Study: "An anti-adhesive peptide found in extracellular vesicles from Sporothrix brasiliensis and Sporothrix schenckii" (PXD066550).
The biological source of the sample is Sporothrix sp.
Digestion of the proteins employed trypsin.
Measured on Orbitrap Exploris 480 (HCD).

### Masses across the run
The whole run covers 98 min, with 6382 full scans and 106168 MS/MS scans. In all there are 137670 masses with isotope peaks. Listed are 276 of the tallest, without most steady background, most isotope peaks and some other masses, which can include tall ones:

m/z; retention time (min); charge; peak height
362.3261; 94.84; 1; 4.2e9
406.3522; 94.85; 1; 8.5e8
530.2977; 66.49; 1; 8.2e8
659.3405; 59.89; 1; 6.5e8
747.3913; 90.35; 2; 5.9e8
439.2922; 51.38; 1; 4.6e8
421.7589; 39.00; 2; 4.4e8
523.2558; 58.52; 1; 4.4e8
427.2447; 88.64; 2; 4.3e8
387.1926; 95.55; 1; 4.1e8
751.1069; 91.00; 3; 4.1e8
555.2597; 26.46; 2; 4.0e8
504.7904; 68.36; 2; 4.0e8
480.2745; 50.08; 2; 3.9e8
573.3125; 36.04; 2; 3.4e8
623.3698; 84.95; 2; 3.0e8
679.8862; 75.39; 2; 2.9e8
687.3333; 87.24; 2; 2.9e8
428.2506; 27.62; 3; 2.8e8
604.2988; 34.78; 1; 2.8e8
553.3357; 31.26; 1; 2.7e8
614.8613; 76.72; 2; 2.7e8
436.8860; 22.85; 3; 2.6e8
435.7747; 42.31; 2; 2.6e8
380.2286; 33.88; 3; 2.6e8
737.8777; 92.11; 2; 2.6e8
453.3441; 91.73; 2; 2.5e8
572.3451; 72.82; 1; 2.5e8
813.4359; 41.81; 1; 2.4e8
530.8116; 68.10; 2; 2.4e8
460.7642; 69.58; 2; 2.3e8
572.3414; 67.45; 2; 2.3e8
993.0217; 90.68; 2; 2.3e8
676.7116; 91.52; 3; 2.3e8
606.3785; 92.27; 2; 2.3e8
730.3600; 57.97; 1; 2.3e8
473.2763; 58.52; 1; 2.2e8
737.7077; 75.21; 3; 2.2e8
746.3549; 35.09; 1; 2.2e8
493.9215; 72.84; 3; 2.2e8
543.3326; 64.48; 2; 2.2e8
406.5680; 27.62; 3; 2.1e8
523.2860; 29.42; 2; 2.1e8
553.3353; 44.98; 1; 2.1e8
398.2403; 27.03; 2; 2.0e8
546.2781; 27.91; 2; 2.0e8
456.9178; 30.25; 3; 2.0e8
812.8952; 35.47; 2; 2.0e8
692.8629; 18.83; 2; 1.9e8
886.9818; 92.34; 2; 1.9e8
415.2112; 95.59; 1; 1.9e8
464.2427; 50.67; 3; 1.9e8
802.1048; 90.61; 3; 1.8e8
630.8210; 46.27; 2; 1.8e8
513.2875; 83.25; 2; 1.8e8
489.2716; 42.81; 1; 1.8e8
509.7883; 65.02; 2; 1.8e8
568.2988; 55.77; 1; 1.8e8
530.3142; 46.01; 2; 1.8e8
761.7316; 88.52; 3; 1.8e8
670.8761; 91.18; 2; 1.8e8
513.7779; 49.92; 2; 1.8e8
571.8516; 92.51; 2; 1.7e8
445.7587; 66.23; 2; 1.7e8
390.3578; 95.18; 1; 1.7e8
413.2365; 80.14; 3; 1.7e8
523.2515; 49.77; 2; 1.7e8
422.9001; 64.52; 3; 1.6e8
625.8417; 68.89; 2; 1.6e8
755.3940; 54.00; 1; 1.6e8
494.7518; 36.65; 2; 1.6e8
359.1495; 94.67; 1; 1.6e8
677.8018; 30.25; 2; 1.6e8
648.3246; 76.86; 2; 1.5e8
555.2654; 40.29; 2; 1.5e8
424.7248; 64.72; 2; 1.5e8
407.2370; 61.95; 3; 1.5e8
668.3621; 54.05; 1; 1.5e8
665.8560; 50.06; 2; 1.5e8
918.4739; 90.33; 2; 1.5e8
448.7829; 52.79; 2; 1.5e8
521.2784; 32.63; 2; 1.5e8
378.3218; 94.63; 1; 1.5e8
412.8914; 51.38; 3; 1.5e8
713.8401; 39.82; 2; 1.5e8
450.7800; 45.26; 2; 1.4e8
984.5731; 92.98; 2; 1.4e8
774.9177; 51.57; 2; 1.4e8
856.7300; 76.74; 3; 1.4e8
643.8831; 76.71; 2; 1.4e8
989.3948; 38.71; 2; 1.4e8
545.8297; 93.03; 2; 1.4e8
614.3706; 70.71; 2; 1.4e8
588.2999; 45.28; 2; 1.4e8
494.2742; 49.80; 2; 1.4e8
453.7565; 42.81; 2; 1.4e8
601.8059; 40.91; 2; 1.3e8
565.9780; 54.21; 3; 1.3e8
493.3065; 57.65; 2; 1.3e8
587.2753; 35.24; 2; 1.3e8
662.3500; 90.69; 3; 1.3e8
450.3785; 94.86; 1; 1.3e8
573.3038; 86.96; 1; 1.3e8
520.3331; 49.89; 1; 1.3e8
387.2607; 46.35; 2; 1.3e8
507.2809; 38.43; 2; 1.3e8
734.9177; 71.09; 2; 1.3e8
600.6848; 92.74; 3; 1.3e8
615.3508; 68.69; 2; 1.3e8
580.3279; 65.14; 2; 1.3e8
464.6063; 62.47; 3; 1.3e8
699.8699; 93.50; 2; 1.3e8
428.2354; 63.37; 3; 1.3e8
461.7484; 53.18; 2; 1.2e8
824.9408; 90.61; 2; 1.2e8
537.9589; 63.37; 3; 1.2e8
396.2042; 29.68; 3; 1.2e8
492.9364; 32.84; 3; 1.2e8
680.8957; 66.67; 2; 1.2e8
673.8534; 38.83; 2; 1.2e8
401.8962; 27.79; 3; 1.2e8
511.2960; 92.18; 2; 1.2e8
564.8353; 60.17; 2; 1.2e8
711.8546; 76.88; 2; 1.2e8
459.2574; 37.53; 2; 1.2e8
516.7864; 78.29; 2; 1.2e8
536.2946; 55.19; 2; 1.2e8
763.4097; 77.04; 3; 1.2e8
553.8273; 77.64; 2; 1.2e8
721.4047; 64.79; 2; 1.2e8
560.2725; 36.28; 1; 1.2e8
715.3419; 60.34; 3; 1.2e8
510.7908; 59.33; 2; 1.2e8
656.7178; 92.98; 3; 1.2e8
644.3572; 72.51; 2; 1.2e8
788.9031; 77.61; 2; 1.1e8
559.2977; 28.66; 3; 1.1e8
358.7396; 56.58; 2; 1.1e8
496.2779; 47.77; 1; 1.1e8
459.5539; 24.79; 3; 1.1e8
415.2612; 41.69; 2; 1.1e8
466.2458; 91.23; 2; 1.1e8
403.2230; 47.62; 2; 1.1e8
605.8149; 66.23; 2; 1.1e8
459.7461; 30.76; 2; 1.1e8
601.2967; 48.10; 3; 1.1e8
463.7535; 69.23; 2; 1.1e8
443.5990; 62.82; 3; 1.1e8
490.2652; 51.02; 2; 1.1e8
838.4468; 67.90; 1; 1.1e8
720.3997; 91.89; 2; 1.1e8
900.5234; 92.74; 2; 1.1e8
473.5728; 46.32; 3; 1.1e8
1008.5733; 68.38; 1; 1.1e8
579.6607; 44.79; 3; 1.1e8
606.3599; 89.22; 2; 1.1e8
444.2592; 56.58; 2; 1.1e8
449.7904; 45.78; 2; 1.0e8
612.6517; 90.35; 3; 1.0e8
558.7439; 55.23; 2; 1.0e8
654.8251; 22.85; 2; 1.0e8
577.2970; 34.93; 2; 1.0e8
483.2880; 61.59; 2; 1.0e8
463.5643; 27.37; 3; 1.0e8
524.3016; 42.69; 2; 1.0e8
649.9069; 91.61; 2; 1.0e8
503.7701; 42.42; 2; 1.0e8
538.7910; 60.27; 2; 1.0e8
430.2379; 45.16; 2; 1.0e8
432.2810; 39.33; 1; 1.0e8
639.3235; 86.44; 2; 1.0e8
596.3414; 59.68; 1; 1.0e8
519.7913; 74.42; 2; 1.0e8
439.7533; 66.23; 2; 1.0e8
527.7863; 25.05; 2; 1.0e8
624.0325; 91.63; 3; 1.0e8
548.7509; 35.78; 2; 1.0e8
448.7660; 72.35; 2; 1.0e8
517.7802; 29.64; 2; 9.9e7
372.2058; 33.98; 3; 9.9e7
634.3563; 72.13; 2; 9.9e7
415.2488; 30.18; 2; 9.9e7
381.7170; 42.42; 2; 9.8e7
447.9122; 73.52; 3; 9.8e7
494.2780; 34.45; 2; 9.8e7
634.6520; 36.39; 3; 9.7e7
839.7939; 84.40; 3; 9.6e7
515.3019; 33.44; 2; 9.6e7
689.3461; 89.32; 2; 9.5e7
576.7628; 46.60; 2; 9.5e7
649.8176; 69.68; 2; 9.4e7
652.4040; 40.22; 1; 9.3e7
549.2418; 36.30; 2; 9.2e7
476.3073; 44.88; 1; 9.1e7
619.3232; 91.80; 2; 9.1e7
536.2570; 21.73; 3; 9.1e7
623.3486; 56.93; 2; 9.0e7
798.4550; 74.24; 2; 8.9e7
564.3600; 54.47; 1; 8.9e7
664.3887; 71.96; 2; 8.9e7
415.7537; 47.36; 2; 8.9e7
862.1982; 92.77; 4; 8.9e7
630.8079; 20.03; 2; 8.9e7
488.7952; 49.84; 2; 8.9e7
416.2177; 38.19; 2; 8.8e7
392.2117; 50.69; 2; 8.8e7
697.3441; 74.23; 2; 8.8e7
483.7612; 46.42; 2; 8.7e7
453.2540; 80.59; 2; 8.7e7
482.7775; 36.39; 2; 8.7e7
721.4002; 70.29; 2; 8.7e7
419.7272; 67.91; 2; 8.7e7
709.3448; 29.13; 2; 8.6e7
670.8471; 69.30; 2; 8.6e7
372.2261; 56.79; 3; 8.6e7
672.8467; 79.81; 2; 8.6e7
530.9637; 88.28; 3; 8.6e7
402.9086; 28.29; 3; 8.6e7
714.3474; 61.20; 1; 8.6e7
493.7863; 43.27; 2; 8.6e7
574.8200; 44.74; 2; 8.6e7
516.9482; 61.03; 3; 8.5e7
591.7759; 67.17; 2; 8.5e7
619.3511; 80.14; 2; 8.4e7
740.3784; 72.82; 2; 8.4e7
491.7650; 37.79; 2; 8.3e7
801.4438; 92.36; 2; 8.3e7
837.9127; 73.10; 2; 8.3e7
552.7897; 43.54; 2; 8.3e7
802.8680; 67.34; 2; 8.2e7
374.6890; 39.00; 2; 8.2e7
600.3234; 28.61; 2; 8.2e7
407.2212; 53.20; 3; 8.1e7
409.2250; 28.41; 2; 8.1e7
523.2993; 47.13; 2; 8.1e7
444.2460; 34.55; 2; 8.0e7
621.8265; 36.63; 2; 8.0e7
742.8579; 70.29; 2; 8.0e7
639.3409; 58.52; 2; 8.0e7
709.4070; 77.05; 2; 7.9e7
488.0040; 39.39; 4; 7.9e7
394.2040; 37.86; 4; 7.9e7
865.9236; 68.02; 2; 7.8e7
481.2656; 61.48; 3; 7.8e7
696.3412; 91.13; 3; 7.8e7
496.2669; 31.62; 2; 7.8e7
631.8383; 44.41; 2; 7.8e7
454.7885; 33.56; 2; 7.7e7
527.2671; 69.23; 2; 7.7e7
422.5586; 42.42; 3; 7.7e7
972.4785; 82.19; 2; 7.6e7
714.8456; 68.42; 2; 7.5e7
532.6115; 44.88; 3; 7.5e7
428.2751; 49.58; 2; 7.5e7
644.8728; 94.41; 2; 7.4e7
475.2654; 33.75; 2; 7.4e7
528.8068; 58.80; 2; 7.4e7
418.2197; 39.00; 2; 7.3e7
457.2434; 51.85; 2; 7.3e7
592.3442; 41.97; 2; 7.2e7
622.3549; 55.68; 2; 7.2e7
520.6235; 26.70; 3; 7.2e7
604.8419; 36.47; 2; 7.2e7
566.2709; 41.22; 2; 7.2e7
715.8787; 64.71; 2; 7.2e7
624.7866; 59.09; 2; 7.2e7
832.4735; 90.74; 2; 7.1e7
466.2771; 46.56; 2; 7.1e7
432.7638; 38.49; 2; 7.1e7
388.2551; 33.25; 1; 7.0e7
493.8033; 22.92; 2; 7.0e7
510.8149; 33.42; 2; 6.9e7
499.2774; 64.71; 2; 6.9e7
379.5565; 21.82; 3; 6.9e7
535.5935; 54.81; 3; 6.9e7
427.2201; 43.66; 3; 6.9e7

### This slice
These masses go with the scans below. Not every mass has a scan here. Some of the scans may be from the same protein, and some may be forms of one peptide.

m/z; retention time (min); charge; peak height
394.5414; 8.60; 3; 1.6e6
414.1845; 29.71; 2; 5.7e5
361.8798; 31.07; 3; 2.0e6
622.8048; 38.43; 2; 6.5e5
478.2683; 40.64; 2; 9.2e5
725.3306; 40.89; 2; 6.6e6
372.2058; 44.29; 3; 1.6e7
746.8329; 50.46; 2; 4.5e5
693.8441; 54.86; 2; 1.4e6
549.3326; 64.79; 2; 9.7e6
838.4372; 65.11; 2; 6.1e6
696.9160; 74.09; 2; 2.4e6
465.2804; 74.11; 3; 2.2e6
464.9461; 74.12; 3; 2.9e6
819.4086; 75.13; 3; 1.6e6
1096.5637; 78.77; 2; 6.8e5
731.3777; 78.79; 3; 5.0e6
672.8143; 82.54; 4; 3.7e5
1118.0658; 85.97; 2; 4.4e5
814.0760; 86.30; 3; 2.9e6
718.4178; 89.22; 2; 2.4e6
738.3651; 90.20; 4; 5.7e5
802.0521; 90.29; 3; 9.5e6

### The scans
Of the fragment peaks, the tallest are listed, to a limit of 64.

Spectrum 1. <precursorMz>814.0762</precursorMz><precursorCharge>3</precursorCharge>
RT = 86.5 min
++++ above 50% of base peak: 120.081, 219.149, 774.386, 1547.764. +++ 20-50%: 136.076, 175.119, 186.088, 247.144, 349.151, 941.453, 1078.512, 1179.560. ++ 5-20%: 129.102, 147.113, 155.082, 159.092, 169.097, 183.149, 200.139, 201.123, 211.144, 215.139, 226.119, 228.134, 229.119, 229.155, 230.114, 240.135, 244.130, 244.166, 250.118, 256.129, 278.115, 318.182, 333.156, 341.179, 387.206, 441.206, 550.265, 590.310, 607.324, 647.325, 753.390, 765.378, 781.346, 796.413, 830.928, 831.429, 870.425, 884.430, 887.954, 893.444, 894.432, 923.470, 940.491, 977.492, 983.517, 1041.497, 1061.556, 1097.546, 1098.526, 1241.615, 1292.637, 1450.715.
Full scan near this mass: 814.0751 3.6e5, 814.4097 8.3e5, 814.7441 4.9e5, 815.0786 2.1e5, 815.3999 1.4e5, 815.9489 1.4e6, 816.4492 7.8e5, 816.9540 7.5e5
Annotated peaks:
* 120.081 = imm F
* 136.076 = imm Y
* 155.082 = int(PG)
* 175.119 = y1
* 183.149 = int(LP-CO)
* 186.088 = int(AN)
* 200.139 = int(NL-CO)
* 211.144 = int(LP)
* 215.139 = int(TI)
* 219.149 = a2
* 228.134 = int(NL)
* 230.114 = int(SAA)
* 247.144 = b2
* 250.118 = int(NY-CO)
* 256.129 = int(PGT)
* 278.115 = int(NY)
* 318.182 = b3
* 333.156 = int(FAN)
* 349.151 = int(ANY)
* 607.324 = int(PGTITH)
* 753.390 = y7
* 765.378 = y15-H2O²⁺
* 774.386 = y15²⁺
* 830.928 = y16²⁺
* 831.429 = y16²⁺ iso1
* 884.430 = y8
* 887.954 = y17²⁺
* 893.444 = b8
* 923.470 = y18²⁺
* 941.453 = y9
* 1078.512 = y10
* 1097.546 = y21²⁺
* 1179.560 = y11
* 1292.637 = y12
* 1450.715 = y14
* 1547.764 = y15
Peptide matches:
  VFANYANLPGTITHGMYSSAAVR [very strong]
Source protein: Beta subunit of fatty acid synthetase (FAS1_2, A0ABP0B1J6, Sporothrix eucalyptigena)

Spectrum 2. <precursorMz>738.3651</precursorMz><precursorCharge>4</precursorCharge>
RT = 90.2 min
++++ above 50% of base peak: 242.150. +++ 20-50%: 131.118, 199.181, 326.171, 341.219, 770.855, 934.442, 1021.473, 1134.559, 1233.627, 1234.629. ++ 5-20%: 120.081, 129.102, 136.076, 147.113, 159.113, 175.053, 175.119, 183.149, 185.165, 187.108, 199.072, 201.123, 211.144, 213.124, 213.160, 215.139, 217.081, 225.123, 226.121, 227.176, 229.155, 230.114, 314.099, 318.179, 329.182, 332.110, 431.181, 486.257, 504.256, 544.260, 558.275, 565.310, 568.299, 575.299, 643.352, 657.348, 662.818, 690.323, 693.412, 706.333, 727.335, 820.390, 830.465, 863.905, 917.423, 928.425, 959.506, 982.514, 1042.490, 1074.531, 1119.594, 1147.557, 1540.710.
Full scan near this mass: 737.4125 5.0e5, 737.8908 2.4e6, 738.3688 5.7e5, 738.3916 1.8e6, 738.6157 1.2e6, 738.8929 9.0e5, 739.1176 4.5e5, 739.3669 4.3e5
Annotated peaks:
* 136.076 = imm Y
* 175.119 = y1
* 185.165 = a2
* 213.160 = b2
* 326.171 = int(EVP)
* 558.275 = b5
* 565.310 = y4
* 568.299 = int(PLDLE)
* 657.348 = b6
* 662.818 = y10²⁺
* 693.412 = y5
* 727.335 = y11²⁺
* 770.855 = y12²⁺
* 820.390 = y13²⁺
* 830.465 = y6
* 863.905 = y14²⁺
* 928.425 = y15²⁺
* 959.506 = y7
* 982.514 = b9
* 1042.490 = y17²⁺
* 1074.531 = y8
* 1147.557 = y19²⁺
* 1540.710 = y12
Peptide matches:
  LVDTEVPLDLESVSESYDEHKNIYR [very strong]
Source protein: Beta subunit of fatty acid synthetase (FAS1_2, A0ABP0B1J6, Sporothrix eucalyptigena)

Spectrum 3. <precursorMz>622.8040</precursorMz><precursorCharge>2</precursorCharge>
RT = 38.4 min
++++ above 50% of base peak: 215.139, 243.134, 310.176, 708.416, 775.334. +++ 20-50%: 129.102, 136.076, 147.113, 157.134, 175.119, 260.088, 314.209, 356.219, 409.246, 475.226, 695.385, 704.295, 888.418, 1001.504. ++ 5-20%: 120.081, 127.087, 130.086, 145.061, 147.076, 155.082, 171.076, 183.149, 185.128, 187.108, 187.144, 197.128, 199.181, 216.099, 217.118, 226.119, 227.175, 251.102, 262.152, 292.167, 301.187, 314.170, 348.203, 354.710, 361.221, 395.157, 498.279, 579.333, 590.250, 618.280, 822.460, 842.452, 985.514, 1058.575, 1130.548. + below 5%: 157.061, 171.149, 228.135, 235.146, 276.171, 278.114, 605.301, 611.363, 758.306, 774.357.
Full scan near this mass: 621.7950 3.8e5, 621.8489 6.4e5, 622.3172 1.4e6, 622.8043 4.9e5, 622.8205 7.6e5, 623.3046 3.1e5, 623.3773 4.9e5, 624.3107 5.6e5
Annotated peaks:
* 136.076 = imm Y
* 145.061 = b2
* 175.119 = y1
* 260.088 = b3
* 262.152 = y2
* 348.203 = int(PIH)
* 354.710 = y6²⁺
* 361.221 = y3
* 498.279 = y4
* 611.363 = y5
* 708.416 = y6
* 822.460 = y7
* 985.514 = y8
Peptide matches:
  SGDYNPIHVSR [very strong]
Source protein: Beta subunit of fatty acid synthetase (FAS1_2, A0ABP0B1J6, Sporothrix eucalyptigena)

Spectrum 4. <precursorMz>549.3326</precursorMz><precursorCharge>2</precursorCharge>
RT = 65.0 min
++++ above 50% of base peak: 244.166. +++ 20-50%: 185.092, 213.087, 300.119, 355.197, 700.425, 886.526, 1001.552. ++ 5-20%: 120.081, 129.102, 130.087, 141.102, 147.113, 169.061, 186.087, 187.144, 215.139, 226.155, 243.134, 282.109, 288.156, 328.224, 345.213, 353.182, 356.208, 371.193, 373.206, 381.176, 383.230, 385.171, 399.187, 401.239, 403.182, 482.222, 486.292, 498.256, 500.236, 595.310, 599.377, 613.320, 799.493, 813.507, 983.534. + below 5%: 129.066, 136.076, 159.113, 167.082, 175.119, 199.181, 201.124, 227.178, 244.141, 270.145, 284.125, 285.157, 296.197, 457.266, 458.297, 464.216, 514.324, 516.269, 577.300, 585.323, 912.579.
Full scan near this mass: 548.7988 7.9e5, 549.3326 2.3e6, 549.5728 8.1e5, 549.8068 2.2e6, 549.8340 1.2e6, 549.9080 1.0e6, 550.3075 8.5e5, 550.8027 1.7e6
Annotated peaks:
* 129.102 = y1-H2O
* 130.087 = y1-NH3
* 147.113 = y1
* 169.061 = b2-NH3
* 186.087 = b2
* 285.157 = b3
* 345.213 = y3
* 458.297 = y4
* 700.425 = y6
* 813.507 = y7
* 912.579 = y8
Peptide matches:
  GQVLLELPTK [strong]
  GQVLLELTPK [very weak]
Two adjacent residues could be the other way round.
Source protein: Beta subunit of fatty acid synthetase (FAS1_2, A0ABP0B1J6, Sporothrix eucalyptigena)

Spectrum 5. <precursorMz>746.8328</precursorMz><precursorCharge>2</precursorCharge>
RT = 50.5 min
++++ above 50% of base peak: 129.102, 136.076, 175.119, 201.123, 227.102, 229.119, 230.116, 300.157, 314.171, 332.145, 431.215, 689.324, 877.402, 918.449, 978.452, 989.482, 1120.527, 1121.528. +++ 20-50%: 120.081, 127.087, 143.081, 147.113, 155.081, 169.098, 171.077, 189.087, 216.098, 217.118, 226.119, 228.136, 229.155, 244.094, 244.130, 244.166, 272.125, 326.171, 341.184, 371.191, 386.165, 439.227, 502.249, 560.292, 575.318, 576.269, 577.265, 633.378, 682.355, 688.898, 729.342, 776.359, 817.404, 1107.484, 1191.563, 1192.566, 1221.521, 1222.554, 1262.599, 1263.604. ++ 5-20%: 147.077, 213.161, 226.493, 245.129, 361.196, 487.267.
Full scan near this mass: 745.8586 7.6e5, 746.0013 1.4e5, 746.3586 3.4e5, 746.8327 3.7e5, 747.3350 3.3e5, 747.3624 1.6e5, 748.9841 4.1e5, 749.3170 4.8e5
Annotated peaks:
* 136.076 = imm Y
* 175.119 = y1
* 244.130 = a2
* 272.125 = b2
* 332.145 = int(ETT)
* 386.165 = b3
* 439.227 = y3
* 689.324 = y5
* 776.359 = y6
* 877.402 = y7
* 978.452 = y8
* 1107.484 = y9
* 1221.521 = y10
Peptide matches:
  [Carbamyl]-DINETTSSYTYR [moderate]
Source protein: Beta subunit of fatty acid synthetase (FAS1_2, A0ABP0B1J6, Sporothrix eucalyptigena), if the peptide is right

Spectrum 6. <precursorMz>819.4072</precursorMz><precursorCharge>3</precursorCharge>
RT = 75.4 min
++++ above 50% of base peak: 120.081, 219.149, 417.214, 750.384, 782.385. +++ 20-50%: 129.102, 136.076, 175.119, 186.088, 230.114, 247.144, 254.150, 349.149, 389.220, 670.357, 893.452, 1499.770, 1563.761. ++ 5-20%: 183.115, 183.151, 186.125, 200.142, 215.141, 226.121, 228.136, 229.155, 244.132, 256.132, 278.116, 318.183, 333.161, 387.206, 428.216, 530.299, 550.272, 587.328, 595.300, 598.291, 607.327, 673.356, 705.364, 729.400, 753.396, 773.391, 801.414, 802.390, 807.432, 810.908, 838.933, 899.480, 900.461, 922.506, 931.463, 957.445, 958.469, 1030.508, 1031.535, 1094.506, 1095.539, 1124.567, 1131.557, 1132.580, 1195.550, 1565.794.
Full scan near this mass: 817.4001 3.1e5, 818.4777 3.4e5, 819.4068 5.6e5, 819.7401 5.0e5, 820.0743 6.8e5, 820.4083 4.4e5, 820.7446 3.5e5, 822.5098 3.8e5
Compared with scan 1, the neutral mass is about 15.99 Da heavier. The peaks in common include scan 1's b2, b3, b8, y1 and y7. Moved by the same mass, divided by the ion's charge: that scan's y9 to 957.445, y10 to 1094.506, y11 to 1195.550, y15 to 1563.761, y15²⁺ to 782.385.
Annotated peaks:
* 120.081 = imm F
* 136.076 = imm Y
* 175.119 = y1
* 186.088 = int(AN)
* 215.141 = int(TI)
* 219.149 = a2
* 228.136 = int(NL)
* 230.114 = int(SAA)
* 247.144 = b2
* 278.116 = int(NY)
* 318.183 = b3
* 349.149 = int(ANY)
* 598.291 = y11²⁺
* 750.384 = b14²⁺
* 753.396 = y7
* 773.391 = y15-H2O²⁺
* 782.385 = y15²⁺
* 838.933 = y16²⁺
* 893.452 = b8
* 931.463 = y18²⁺
* 957.445 = y9
* 1030.508 = b10-NH3
* 1094.506 = y10
* 1131.557 = b11-NH3
* 1195.550 = y11
* 1499.770 = b14
* 1563.761 = y15
Peptide matches:
  VFANYANLPGTITHGM[Oxidation]YSSAAVR [strong]
Source protein: Beta subunit of fatty acid synthetase (FAS1_2, A0ABP0B1J6, Sporothrix eucalyptigena)

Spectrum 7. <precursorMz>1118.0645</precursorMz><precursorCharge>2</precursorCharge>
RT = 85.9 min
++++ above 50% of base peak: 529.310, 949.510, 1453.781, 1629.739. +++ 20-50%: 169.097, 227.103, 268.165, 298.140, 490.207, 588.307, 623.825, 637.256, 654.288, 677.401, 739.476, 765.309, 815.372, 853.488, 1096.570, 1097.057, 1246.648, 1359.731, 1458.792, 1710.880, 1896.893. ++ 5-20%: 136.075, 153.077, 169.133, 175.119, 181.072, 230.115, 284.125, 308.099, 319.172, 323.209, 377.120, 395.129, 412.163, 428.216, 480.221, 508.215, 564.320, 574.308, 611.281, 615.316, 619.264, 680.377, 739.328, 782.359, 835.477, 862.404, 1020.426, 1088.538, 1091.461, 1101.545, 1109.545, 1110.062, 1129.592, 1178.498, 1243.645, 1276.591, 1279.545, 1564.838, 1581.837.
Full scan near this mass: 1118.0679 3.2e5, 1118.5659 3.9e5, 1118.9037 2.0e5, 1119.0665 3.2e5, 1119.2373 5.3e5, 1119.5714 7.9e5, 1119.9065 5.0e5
Annotated peaks:
* 153.077 = a1
* 175.119 = y1
* 181.072 = b1
* 319.172 = y3
* 529.310 = y5
* 654.288 = b6
* 765.309 = b7-NH3
* 835.477 = y8-H2O
* 853.488 = y8
* 1109.545 = precursor-NH3²⁺
* 1129.592 = y10
* 1243.645 = y11
* 1453.781 = y13
* 1581.837 = y14
* 1710.880 = y15
Peptide matches:
  [Carbamyl]-HGSSIEQPINFENPIPLSGR [strong]
Source protein: Beta subunit of fatty acid synthetase (FAS1_2, A0ABP0B1J6, Sporothrix eucalyptigena)

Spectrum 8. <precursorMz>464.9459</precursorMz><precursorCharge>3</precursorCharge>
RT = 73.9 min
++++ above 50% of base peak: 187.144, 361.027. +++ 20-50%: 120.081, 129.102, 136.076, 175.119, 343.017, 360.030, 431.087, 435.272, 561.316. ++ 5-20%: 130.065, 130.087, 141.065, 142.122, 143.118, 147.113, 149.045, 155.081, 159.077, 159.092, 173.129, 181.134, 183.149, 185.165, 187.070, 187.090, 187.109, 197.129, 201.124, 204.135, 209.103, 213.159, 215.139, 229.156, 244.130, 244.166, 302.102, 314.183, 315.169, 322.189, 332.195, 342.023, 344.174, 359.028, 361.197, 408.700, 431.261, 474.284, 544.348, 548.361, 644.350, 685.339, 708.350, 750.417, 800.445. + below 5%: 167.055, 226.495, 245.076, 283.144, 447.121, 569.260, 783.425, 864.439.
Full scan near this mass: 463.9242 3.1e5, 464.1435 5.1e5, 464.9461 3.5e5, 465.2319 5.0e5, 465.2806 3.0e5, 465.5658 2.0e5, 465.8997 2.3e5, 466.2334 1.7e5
Annotated peaks:
* 129.102 = y1-H2O
* 130.087 = y1-NH3
* 147.113 = y1
* 187.109 = y2-NH3
* 204.135 = y2
* 209.103 = b2
* 314.183 = y3-H2O
* 315.169 = y3-NH3
* 322.189 = b3
* 332.195 = y3
* 431.261 = y4
* 435.272 = b4
* 544.348 = y5
* 548.361 = b5
* 750.417 = b7
Peptide matches:
  HALLLSDVLVQGK [very strong]
Source protein: Beta subunit of fatty acid synthetase (FAS1_2, A0ABP0B1J6, Sporothrix eucalyptigena)

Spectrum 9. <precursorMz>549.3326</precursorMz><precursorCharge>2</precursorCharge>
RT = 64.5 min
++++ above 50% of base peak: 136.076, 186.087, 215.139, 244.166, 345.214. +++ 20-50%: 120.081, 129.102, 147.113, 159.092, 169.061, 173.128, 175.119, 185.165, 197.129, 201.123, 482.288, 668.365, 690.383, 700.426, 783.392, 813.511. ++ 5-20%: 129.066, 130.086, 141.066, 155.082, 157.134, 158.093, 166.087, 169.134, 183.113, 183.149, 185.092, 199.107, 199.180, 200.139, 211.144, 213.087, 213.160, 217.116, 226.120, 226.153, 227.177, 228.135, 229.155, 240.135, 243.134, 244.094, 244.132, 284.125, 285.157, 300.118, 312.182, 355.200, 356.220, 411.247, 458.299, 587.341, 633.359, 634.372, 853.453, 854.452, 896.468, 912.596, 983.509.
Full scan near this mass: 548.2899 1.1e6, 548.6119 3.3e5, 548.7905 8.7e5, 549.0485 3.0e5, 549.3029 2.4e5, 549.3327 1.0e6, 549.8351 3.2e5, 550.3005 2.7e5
Same precursor as scan 4. The peaks in common include that scan's b2, b3, y1, y3, y4, y6 and y7.
Annotated peaks:
* 129.102 = y1-H2O
* 130.086 = y1-NH3
* 147.113 = y1
* 158.093 = a2
* 169.061 = b2-NH3
* 186.087 = b2
* 285.157 = b3
* 345.214 = y3
* 356.220 = int(LLE)
* 458.299 = y4
* 587.341 = y5
* 700.426 = y6
* 813.511 = y7
Peptide matches:
  GQVLLELPTK [very strong]
Source protein: Beta subunit of fatty acid synthetase (FAS1_2, A0ABP0B1J6, Sporothrix eucalyptigena)

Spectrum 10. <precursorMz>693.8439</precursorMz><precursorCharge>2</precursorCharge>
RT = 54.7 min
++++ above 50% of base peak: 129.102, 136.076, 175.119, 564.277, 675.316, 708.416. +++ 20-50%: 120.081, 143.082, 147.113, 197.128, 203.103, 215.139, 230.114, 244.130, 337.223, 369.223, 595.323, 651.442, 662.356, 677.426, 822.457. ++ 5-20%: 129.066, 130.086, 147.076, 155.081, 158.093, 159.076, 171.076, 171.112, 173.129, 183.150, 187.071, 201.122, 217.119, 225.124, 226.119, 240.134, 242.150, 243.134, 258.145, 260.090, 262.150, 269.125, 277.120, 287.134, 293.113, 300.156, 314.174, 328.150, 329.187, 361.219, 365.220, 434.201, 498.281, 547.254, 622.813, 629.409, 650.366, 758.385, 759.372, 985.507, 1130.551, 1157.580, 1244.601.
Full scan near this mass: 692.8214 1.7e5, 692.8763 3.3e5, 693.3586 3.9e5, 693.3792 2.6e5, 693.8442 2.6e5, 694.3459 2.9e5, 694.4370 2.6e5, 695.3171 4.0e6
Against scan 3, the neutral mass is about 142.08 Da heavier. The peaks in common include that scan's y1, y2, y3, y4, y6 and y7. Shifted by that mass: scan 3's b2 to 287.134 (b3 here).
Annotated peaks:
* 136.076 = imm Y
* 143.082 = b1
* 158.093 = y1-NH3
* 175.119 = y1
* 230.114 = b2
* 260.090 = int(SGD)
* 262.150 = y2
* 269.125 = b3-H2O
* 287.134 = b3
* 361.219 = y3
* 498.281 = y4
* 622.813 = y11²⁺
* 708.416 = y6
* 822.457 = y7
* 1157.580 = y10
* 1244.601 = y11
Peptide matches:
  [Carbamyl]-VSGDYNPIHVSR [strong]
Source protein: Beta subunit of fatty acid synthetase (FAS1_2, A0ABP0B1J6, Sporothrix eucalyptigena)

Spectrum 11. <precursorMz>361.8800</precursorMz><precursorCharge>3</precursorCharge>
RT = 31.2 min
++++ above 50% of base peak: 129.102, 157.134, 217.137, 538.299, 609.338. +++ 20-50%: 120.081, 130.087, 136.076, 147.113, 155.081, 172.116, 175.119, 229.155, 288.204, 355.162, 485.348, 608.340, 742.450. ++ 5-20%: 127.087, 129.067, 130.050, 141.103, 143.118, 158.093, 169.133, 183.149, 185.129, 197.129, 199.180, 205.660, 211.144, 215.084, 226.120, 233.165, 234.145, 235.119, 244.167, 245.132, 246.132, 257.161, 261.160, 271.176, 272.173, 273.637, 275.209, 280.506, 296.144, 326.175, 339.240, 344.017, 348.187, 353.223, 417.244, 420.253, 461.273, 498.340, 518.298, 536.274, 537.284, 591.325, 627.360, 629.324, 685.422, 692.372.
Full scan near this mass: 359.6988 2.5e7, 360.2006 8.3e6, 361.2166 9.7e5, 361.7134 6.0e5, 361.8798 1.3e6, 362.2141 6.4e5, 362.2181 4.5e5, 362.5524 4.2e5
Annotated peaks:
* 129.102 = y1-H2O
* 130.087 = y1-NH3
* 147.113 = y1
* 217.137 = a2
* 226.120 = int(PGA)
* 245.132 = b2
* 275.209 = y2
* 280.506 = y8³⁺
* 339.240 = int(PLK)
* 355.162 = int(PGAE)
* 420.253 = y8²⁺
* 485.348 = y4
* 685.422 = y6
* 742.450 = y7
Peptide matches:
  MLPGAEPLKK [very strong]
Source protein: Beta subunit of fatty acid synthetase (FAS1_2, A0ABP0B1J6, Sporothrix eucalyptigena)

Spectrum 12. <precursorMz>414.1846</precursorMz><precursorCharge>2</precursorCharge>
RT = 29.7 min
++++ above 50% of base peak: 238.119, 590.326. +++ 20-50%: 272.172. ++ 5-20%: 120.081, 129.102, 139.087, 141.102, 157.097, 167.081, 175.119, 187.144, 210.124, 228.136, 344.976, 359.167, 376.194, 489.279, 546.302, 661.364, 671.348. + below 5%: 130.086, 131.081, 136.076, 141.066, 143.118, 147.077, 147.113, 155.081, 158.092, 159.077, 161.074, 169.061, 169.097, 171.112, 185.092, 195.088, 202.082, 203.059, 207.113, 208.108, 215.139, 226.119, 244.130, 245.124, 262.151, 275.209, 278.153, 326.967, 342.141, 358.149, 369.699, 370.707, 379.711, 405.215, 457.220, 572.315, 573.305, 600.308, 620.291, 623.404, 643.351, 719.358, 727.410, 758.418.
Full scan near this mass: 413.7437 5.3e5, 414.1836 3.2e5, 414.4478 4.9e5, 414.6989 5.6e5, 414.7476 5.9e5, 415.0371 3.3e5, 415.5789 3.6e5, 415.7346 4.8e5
Annotated peaks:
* 120.081 = imm F
* 129.102 = y1-H2O
* 130.086 = y1-NH3
* 131.081 = a2
* 141.066 = b2-H2O
* 147.113 = y1
* 159.077 = b2
* 278.153 = y2
Peptide matches:
  ASFEDMK [moderate]
Source protein: Beta subunit of fatty acid synthetase (FAS1_2, A0ABP0B1J6, Sporothrix eucalyptigena), if the peptide is right

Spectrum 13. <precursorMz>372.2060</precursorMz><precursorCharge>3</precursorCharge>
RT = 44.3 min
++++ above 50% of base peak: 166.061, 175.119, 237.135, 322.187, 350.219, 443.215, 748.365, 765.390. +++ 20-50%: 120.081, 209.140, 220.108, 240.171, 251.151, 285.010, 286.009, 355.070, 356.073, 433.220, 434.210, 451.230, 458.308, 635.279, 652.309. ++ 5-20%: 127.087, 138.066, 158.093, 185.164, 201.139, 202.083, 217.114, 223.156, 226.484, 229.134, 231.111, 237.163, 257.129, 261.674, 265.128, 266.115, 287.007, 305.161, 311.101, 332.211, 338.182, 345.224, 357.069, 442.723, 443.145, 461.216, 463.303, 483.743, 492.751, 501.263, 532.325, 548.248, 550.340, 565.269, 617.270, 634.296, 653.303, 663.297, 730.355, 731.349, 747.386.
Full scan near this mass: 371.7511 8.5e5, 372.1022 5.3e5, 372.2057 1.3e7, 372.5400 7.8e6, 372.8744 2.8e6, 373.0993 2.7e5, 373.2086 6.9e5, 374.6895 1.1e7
Annotated peaks:
* 120.081 = imm F
* 158.093 = y1-NH3
* 175.119 = y1
* 185.164 = a2
* 202.083 = int(SN)
* 209.140 = int(VH-CO)
* 217.114 = y3-H2O²⁺
* 223.156 = int(HL-CO)
* 237.135 = int(VH)
* 251.151 = int(HL)
* 305.161 = y2-NH3
* 322.187 = y2
* 332.211 = b3-H2O
* 338.182 = int(HLS)
* 350.219 = b3
* 433.220 = y3-H2O
* 442.723 = y7-H2O²⁺
* 443.215 = y7-NH3²⁺
* 451.230 = y3
* 463.303 = b4
* 492.751 = y8-NH3²⁺
* 501.263 = y8²⁺
* 532.325 = b5-H2O
* 548.248 = y4-NH3
* 550.340 = b5
* 565.269 = y4
* 634.296 = y5-H2O
* 635.279 = y5-NH3
* 652.309 = y5
* 748.365 = y6-NH3
* 765.390 = y6
Peptide matches:
  LVHLSNEFR [very strong]
Source protein: Beta subunit of fatty acid synthetase (FAS1_2, A0ABP0B1J6, Sporothrix eucalyptigena)

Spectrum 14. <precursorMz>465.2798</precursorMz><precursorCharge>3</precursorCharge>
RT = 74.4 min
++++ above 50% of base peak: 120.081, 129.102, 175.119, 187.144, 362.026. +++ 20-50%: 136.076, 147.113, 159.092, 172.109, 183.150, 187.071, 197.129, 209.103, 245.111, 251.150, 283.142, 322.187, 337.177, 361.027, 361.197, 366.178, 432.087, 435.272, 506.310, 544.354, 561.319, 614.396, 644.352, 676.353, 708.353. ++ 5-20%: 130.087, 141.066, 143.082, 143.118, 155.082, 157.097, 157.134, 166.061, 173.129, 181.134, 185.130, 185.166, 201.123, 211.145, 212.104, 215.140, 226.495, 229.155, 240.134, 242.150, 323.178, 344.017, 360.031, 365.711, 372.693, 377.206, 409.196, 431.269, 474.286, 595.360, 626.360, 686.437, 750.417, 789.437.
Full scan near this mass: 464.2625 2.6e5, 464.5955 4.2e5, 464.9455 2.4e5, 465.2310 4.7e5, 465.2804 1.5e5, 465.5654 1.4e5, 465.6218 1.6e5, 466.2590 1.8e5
Annotated peaks:
* 129.102 = y1-H2O
* 130.087 = y1-NH3
* 147.113 = y1
* 209.103 = b2
* 322.187 = b3
* 431.269 = y4
* 435.272 = b4
* 544.354 = y5
* 595.360 = b11²⁺
* 750.417 = b7
Peptide matches:
  HALLLSDVLVQGK at M+1 [strong]
Source protein: Beta subunit of fatty acid synthetase (FAS1_2, A0ABP0B1J6, Sporothrix eucalyptigena)

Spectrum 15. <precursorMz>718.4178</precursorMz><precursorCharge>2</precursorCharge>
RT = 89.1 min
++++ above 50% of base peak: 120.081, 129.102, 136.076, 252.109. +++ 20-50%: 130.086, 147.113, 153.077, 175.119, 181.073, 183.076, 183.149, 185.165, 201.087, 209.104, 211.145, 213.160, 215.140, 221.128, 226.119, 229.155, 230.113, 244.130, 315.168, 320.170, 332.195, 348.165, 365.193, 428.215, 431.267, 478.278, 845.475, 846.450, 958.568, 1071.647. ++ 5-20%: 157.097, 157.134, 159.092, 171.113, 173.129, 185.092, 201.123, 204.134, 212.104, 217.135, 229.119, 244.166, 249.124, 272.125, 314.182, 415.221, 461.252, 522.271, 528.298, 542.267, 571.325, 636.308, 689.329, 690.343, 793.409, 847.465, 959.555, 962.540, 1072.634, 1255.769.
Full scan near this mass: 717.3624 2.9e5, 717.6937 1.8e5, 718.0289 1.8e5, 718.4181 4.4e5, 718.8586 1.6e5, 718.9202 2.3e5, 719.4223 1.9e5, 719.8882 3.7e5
Compared with scan 8, this peptide measures about 43.01 Da heavier. Recurring here: scan 8's y1, y2, y3 and y4. Moved by the same mass: scan 8's b2 to 252.109, b3 to 365.193, b4 to 478.278, b7 to 793.409.
Annotated peaks:
* 129.102 = y1-H2O
* 130.086 = y1-NH3
* 147.113 = y1
* 153.077 = a1
* 181.073 = b1
* 204.134 = y2
* 252.109 = b2
* 314.182 = y3-H2O
* 315.168 = y3-NH3
* 332.195 = y3
* 365.193 = b3
* 415.221 = int(LSDV)
* 431.267 = y4
* 478.278 = b4
* 793.409 = b7
* 845.475 = y8
* 958.568 = y9
* 1071.647 = y10
* 1255.769 = y12
Peptide matches:
  [Carbamyl]-HALLLSDVLVQGK [strong]
Source protein: Beta subunit of fatty acid synthetase (FAS1_2, A0ABP0B1J6, Sporothrix eucalyptigena)

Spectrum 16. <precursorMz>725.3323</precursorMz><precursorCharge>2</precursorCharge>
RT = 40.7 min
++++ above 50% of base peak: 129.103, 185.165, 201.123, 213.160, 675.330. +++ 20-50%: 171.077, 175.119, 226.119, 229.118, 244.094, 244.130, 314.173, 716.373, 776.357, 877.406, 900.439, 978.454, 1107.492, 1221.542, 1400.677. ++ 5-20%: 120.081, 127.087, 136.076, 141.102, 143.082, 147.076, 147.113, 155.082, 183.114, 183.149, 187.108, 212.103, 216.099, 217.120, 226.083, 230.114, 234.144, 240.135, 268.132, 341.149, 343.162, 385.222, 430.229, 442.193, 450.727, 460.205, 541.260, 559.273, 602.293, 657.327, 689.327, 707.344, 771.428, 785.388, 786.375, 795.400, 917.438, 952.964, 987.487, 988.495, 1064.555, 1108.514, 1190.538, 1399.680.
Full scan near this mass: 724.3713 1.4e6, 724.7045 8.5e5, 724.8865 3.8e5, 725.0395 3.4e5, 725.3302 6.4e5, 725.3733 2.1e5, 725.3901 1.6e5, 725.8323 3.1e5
Annotated peaks:
* 136.076 = imm Y
* 175.119 = y1
* 201.123 = a2
* 229.118 = b2
* 343.162 = b3
* 602.293 = y4
* 689.327 = y5
* 776.357 = y6
* 877.406 = y7
* 978.454 = y8
* 1107.492 = y9
* 1221.542 = y10
Peptide matches:
  DINETTSSYTYR [very strong]
Source protein: Beta subunit of fatty acid synthetase (FAS1_2, A0ABP0B1J6, Sporothrix eucalyptigena)

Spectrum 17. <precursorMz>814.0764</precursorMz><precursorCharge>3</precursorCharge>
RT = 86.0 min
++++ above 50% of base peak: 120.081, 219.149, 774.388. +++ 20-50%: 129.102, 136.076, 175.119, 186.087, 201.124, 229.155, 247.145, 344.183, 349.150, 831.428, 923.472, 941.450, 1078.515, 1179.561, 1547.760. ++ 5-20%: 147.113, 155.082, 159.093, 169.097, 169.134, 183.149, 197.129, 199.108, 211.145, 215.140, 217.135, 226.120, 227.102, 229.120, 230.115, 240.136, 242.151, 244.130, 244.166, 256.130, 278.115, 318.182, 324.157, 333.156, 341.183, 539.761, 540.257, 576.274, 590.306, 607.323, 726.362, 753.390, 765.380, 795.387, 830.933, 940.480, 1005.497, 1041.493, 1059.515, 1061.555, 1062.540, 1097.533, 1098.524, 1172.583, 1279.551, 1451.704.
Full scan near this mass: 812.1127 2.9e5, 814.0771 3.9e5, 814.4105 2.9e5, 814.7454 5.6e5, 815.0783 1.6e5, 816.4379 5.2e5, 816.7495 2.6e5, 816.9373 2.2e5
Same precursor as scan 1. The peaks in common include scan 1's y9, y10, y11, y15, y15²⁺, y16²⁺, y18²⁺ and y21²⁺.
Annotated peaks:
* 120.081 = imm F
* 136.076 = imm Y
* 155.082 = int(PG)
* 175.119 = y1
* 183.149 = int(LP-CO)
* 186.087 = int(AN)
* 197.129 = int(TI-H2O)
* 211.145 = int(LP)
* 215.140 = int(TI)
* 219.149 = a2
* 230.115 = int(SAA)
* 242.151 = int(AAV)
* 247.145 = b2
* 256.130 = int(PGT)
* 278.115 = int(NY)
* 318.182 = b3
* 333.156 = int(FAN)
* 349.150 = int(ANY)
* 539.761 = y10²⁺
* 607.323 = int(PGTITH)
* 753.390 = y7
* 765.380 = y15-H2O²⁺
* 774.388 = y15²⁺
* 830.933 = y16²⁺
* 831.428 = y16²⁺ iso1
* 923.472 = y18²⁺
* 941.450 = y9
* 1078.515 = y10
* 1097.533 = y21²⁺
* 1179.561 = y11
* 1547.760 = y15
Peptide matches:
  VFANYANLPGTITHGMYSSAAVR [strong]
Source protein: Beta subunit of fatty acid synthetase (FAS1_2, A0ABP0B1J6, Sporothrix eucalyptigena)

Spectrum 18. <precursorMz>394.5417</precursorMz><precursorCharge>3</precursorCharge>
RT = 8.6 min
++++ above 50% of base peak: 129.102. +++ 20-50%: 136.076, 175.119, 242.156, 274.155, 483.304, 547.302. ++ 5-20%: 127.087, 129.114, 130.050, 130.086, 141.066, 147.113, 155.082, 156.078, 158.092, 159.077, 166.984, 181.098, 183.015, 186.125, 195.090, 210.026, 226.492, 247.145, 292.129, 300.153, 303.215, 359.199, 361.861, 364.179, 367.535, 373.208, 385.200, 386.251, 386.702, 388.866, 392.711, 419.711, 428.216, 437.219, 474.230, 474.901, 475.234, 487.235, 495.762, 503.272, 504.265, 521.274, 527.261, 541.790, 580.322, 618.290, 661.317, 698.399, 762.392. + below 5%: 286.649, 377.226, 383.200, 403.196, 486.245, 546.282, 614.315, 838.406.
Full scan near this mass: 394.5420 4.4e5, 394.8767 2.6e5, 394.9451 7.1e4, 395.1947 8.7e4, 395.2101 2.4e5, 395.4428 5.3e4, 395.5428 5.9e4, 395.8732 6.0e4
Annotated peaks:
* 129.114 = imm R
* 136.076 = imm Y
* 158.092 = y1-NH3
* 175.119 = y1
* 242.156 = y4-CH4SO²⁺
* 274.155 = y4²⁺
* 303.215 = y2
* 373.208 = precursor-CH4SO³⁺
* 386.251 = y3-CH4SO
* 388.866 = precursor-NH3³⁺
* 403.196 = b3-NH3
* 437.219 = y7-NH3²⁺
* 483.304 = y4-CH4SO
* 487.235 = int(NPM[Oxidation]K)
* 521.274 = b4
* 527.261 = y8²⁺
* 547.302 = y4
* 618.290 = b5-NH3
* 698.399 = y6-CH4SO
* 762.392 = y6
Peptide matches:
  KYQTNPM[Oxidation]KR [very strong]
Source protein: Beta subunit of fatty acid synthetase (FAS1_2, A0ABP0B1J6, Sporothrix eucalyptigena)

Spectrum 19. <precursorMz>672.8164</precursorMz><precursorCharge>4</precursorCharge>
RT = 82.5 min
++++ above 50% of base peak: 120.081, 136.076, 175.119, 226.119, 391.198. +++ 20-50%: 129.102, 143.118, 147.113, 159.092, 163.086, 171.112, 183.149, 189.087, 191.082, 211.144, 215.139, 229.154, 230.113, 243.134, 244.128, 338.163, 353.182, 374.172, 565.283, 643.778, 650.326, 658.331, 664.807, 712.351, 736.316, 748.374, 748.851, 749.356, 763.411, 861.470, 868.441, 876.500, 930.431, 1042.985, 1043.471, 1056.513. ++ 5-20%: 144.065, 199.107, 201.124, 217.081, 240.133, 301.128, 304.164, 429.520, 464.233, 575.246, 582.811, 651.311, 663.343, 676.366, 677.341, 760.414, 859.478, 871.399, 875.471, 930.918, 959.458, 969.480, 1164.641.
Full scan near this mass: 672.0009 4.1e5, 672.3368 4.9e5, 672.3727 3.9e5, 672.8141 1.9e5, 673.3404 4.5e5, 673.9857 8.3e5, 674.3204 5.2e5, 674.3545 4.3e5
Annotated peaks:
* 120.081 = imm F
* 136.076 = imm Y
* 163.086 = a1
* 175.119 = y1
* 191.082 = b1
* 304.164 = b2
* 338.163 = y5²⁺
* 429.520 = y10³⁺
* 575.246 = y9²⁺
* 643.778 = y10²⁺
* 748.851 = y12²⁺
* 749.356 = y12²⁺ iso1
* 1042.985 = y18²⁺
Peptide matches:
  [Carbamyl]-FIYHPEAGYAPIHEVMDDRNDR [weak]
Source protein: Beta subunit of fatty acid synthetase (FAS1_2, A0ABP0B1J6, Sporothrix eucalyptigena), if the peptide is right

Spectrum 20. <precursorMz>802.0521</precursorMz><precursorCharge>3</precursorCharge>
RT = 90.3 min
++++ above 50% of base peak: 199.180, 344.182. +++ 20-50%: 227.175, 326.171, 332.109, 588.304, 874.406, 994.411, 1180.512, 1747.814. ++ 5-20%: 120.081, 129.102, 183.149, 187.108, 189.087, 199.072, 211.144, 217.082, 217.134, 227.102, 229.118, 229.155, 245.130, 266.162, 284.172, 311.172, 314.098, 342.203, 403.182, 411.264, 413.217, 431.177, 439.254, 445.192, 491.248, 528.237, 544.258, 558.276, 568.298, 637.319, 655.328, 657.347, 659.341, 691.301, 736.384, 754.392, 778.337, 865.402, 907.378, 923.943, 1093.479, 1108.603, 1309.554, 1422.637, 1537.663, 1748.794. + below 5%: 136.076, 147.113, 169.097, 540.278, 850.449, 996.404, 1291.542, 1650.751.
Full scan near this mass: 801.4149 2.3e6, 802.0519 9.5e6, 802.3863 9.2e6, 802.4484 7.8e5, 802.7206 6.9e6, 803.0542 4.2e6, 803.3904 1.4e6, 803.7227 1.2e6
Compared with scan 2, this peptide measures about 546.30 Da lighter. Shared peaks include that scan's b5 and b6. Moved by the same mass: that scan's y5 to 147.113 (y1 here), y6 to 284.172 (y2 here), y7 to 413.217 (y3 here), y8 to 528.237 (y4 here), y12 to 994.411 (y8 here).
Annotated peaks:
* 129.102 = y1-H2O
* 136.076 = imm Y
* 147.113 = y1
* 266.162 = y2-H2O
* 284.172 = y2
* 326.171 = int(EVP)
* 342.203 = int(LDL)
* 403.182 = int(ESVS)
* 413.217 = y3
* 439.254 = int(EVPL)
* 445.192 = y7-H2O²⁺
* 528.237 = y4
* 558.276 = b5
* 568.298 = int(PLDLE)
* 655.328 = int(PLDLES)
* 657.347 = b6
* 691.301 = y5
* 736.384 = b7-H2O
* 754.392 = b7
* 778.337 = y6
* 865.402 = y15-H2O²⁺
* 874.406 = y15²⁺
* 907.378 = y7
* 923.943 = y16²⁺
* 994.411 = y8
* 1093.479 = y9
* 1180.512 = y10
* 1291.542 = y11-H2O
* 1309.554 = y11
* 1422.637 = y12
* 1537.663 = y13
* 1650.751 = y14
* 1747.814 = y15
Peptide matches:
  LVDTEVPLDLESVSESYDEHK [very strong]
Source protein: Beta subunit of fatty acid synthetase (FAS1_2, A0ABP0B1J6, Sporothrix eucalyptigena)

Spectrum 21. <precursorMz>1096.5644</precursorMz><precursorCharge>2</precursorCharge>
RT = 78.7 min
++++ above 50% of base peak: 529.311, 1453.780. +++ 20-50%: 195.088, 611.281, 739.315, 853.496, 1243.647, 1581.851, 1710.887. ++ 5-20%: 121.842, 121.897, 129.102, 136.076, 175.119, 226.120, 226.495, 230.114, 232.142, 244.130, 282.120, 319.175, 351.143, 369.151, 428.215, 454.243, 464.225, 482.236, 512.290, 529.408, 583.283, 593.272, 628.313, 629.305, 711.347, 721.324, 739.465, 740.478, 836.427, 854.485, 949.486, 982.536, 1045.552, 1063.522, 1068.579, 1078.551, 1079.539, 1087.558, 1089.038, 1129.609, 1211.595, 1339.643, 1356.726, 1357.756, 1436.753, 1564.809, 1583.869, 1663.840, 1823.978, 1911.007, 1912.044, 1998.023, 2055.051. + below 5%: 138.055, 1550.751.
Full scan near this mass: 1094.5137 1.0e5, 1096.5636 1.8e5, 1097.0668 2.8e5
Compared with scan 7, the neutral mass is about 43.00 Da lighter. The peaks in common include scan 7's y3, y5, y8, y10, y11, y13, y14 and y15. Moved by the same mass: that scan's b6 to 611.281.
Annotated peaks:
* 175.119 = y1
* 195.088 = b2
* 226.120 = int(QP)
* 232.142 = y2
* 282.120 = b3
* 319.175 = y3
* 351.143 = b4-H2O
* 369.151 = b4
* 454.243 = a5
* 464.225 = b5-H2O
* 482.236 = b5
* 512.290 = y5-NH3
* 529.311 = y5
* 583.283 = a6
* 593.272 = b6-H2O
* 611.281 = b6
* 721.324 = b7-H2O
* 853.496 = y8
* 949.486 = b9
* 982.536 = y9
* 1063.522 = b10
* 1087.558 = precursor-H2O²⁺
* 1129.609 = y10
* 1243.647 = y11
* 1339.643 = b12
* 1356.726 = y12
* 1436.753 = y13-NH3
* 1453.780 = y13
* 1550.751 = b14
* 1564.809 = y14-NH3
* 1581.851 = y14
* 1663.840 = b15
* 1710.887 = y15
* 1823.978 = y16
* 1911.007 = y17
* 1998.023 = y18
* 2055.051 = y19
Peptide matches:
  HGSSIEQPINFENPIPLSGR [very strong]
Source protein: Beta subunit of fatty acid synthetase (FAS1_2, A0ABP0B1J6, Sporothrix eucalyptigena)

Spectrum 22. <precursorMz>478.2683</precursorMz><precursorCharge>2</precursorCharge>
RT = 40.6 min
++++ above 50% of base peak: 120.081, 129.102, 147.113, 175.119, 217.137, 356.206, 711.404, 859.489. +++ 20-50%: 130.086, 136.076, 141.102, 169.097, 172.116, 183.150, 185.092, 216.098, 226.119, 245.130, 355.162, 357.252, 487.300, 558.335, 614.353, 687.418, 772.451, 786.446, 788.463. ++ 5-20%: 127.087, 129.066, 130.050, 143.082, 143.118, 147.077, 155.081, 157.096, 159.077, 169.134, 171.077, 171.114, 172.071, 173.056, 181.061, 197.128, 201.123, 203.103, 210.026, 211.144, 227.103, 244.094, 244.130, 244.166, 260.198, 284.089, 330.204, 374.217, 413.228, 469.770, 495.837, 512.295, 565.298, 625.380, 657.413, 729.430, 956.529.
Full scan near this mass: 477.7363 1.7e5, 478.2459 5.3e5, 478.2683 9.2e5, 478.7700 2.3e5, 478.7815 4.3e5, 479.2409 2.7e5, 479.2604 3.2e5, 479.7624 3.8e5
Relative to scan 11, this peptide measures about 128.10 Da lighter. The peaks in common include that scan's b2 and y1. Shifted by that mass, divided by the ion's charge: scan 11's y4 to 357.252 (y3 here), y7 to 614.353 (y6 here), y8²⁺ to 356.206 (y7²⁺ here).
Annotated peaks:
* 129.102 = y1-H2O
* 130.086 = y1-NH3
* 147.113 = y1
* 217.137 = a2
* 226.119 = int(PGA)
* 245.130 = b2
* 260.198 = y2
* 355.162 = int(PGAE)
* 356.206 = y7²⁺
* 357.252 = y3
* 565.298 = int(PGAEPL)
* 614.353 = y6
* 711.404 = y7
Peptide matches:
  MLPGAEPLK [very strong]
Source protein: Beta subunit of fatty acid synthetase (FAS1_2, A0ABP0B1J6, Sporothrix eucalyptigena)

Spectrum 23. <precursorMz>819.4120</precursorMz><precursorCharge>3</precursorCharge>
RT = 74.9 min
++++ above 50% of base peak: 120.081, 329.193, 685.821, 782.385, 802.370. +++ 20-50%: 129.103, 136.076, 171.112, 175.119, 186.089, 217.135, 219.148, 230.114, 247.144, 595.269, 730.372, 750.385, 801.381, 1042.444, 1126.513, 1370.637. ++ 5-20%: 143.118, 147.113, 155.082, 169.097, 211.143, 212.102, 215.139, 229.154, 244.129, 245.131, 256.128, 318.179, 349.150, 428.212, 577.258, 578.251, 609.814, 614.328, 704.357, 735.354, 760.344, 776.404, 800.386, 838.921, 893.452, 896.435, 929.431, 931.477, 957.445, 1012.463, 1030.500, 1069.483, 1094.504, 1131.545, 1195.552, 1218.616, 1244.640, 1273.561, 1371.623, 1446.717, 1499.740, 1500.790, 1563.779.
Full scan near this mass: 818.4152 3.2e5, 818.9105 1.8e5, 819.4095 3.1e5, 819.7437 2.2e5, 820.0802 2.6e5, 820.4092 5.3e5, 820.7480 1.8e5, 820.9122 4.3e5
The same precursor as scan 6 and at about the same time. The peaks in common include that scan's y1, y9, y10, y11, y15, y15²⁺, y16²⁺ and y18²⁺.
Annotated peaks:
* 120.081 = imm F
* 136.076 = imm Y
* 175.119 = y1
* 212.102 = int(SAA-H2O)
* 219.148 = a2
* 230.114 = int(SAA)
* 247.144 = b2
* 256.128 = int(PGT)
* 318.179 = b3
* 349.150 = int(ANY)
* 750.385 = b14²⁺
* 782.385 = y15²⁺
* 838.921 = y16²⁺
* 893.452 = b8
* 931.477 = y18²⁺
* 957.445 = y9
* 1012.463 = b19-NH3²⁺
* 1030.500 = b10-NH3
* 1094.504 = y10
* 1131.545 = b11-NH3
* 1195.552 = y11
* 1244.640 = b12-NH3
* 1563.779 = y15
Peptide matches:
  VFANYANLPGTITHGM[Oxidation]YSSAAVR [strong]
Source protein: Beta subunit of fatty acid synthetase (FAS1_2, A0ABP0B1J6, Sporothrix eucalyptigena)

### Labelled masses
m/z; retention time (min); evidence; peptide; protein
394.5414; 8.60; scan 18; KYQTNPM[Oxidation]KR; Beta subunit of fatty acid synthetase (A0ABP0B1J6)
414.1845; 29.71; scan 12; ASFEDMK (uncertain); Beta subunit of fatty acid synthetase (A0ABP0B1J6), if the peptide is right
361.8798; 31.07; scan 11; MLPGAEPLKK; Beta subunit of fatty acid synthetase (A0ABP0B1J6)
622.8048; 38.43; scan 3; SGDYNPIHVSR; Beta subunit of fatty acid synthetase (A0ABP0B1J6)
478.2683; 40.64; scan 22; MLPGAEPLK; Beta subunit of fatty acid synthetase (A0ABP0B1J6)
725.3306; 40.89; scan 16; DINETTSSYTYR; Beta subunit of fatty acid synthetase (A0ABP0B1J6)
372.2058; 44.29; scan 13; LVHLSNEFR; Beta subunit of fatty acid synthetase (A0ABP0B1J6)
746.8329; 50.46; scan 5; [Carbamyl]-DINETTSSYTYR (uncertain); Beta subunit of fatty acid synthetase (A0ABP0B1J6), if the peptide is right
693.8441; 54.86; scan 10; [Carbamyl]-VSGDYNPIHVSR; Beta subunit of fatty acid synthetase (A0ABP0B1J6)
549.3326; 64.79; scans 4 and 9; GQVLLELPTK; Beta subunit of fatty acid synthetase (A0ABP0B1J6)
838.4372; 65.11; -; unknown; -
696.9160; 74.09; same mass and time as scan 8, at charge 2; HALLLSDVLVQGK; Beta subunit of fatty acid synthetase (A0ABP0B1J6)
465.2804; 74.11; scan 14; HALLLSDVLVQGK at M+1; Beta subunit of fatty acid synthetase (A0ABP0B1J6)
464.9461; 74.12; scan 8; HALLLSDVLVQGK; Beta subunit of fatty acid synthetase (A0ABP0B1J6)
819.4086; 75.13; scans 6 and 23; VFANYANLPGTITHGM[Oxidation]YSSAAVR; Beta subunit of fatty acid synthetase (A0ABP0B1J6)
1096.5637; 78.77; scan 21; HGSSIEQPINFENPIPLSGR; Beta subunit of fatty acid synthetase (A0ABP0B1J6)
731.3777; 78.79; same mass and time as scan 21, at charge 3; HGSSIEQPINFENPIPLSGR; Beta subunit of fatty acid synthetase (A0ABP0B1J6)
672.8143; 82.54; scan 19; [Carbamyl]-FIYHPEAGYAPIHEVMDDRNDR (only a guess); Beta subunit of fatty acid synthetase (A0ABP0B1J6), if the peptide is right
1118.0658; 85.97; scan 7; [Carbamyl]-HGSSIEQPINFENPIPLSGR; Beta subunit of fatty acid synthetase (A0ABP0B1J6)
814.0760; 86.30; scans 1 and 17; VFANYANLPGTITHGMYSSAAVR; Beta subunit of fatty acid synthetase (A0ABP0B1J6)
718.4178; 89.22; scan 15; [Carbamyl]-HALLLSDVLVQGK; Beta subunit of fatty acid synthetase (A0ABP0B1J6)
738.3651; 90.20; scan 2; LVDTEVPLDLESVSESYDEHKNIYR; Beta subunit of fatty acid synthetase (A0ABP0B1J6)
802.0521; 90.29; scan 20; LVDTEVPLDLESVSESYDEHK; Beta subunit of fatty acid synthetase (A0ABP0B1J6)

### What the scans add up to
- Scans 1, 2, 3, 4, 6, 7, 8, 9, 10, 11, 13, 14, 15, 16, 17, 18, 20, 21, 22 and 23: 13 peptides of Beta subunit of fatty acid synthetase (FAS1_2, A0ABP0B1J6, Sporothrix eucalyptigena). These scans cover residues 1121-1145, 1173-1194, 1374-1392, 1512-1521, 1548-1567, 1584-1618 and 1784-1795 of its 2109 residues. Scans 5, 12 and 19 may belong here too.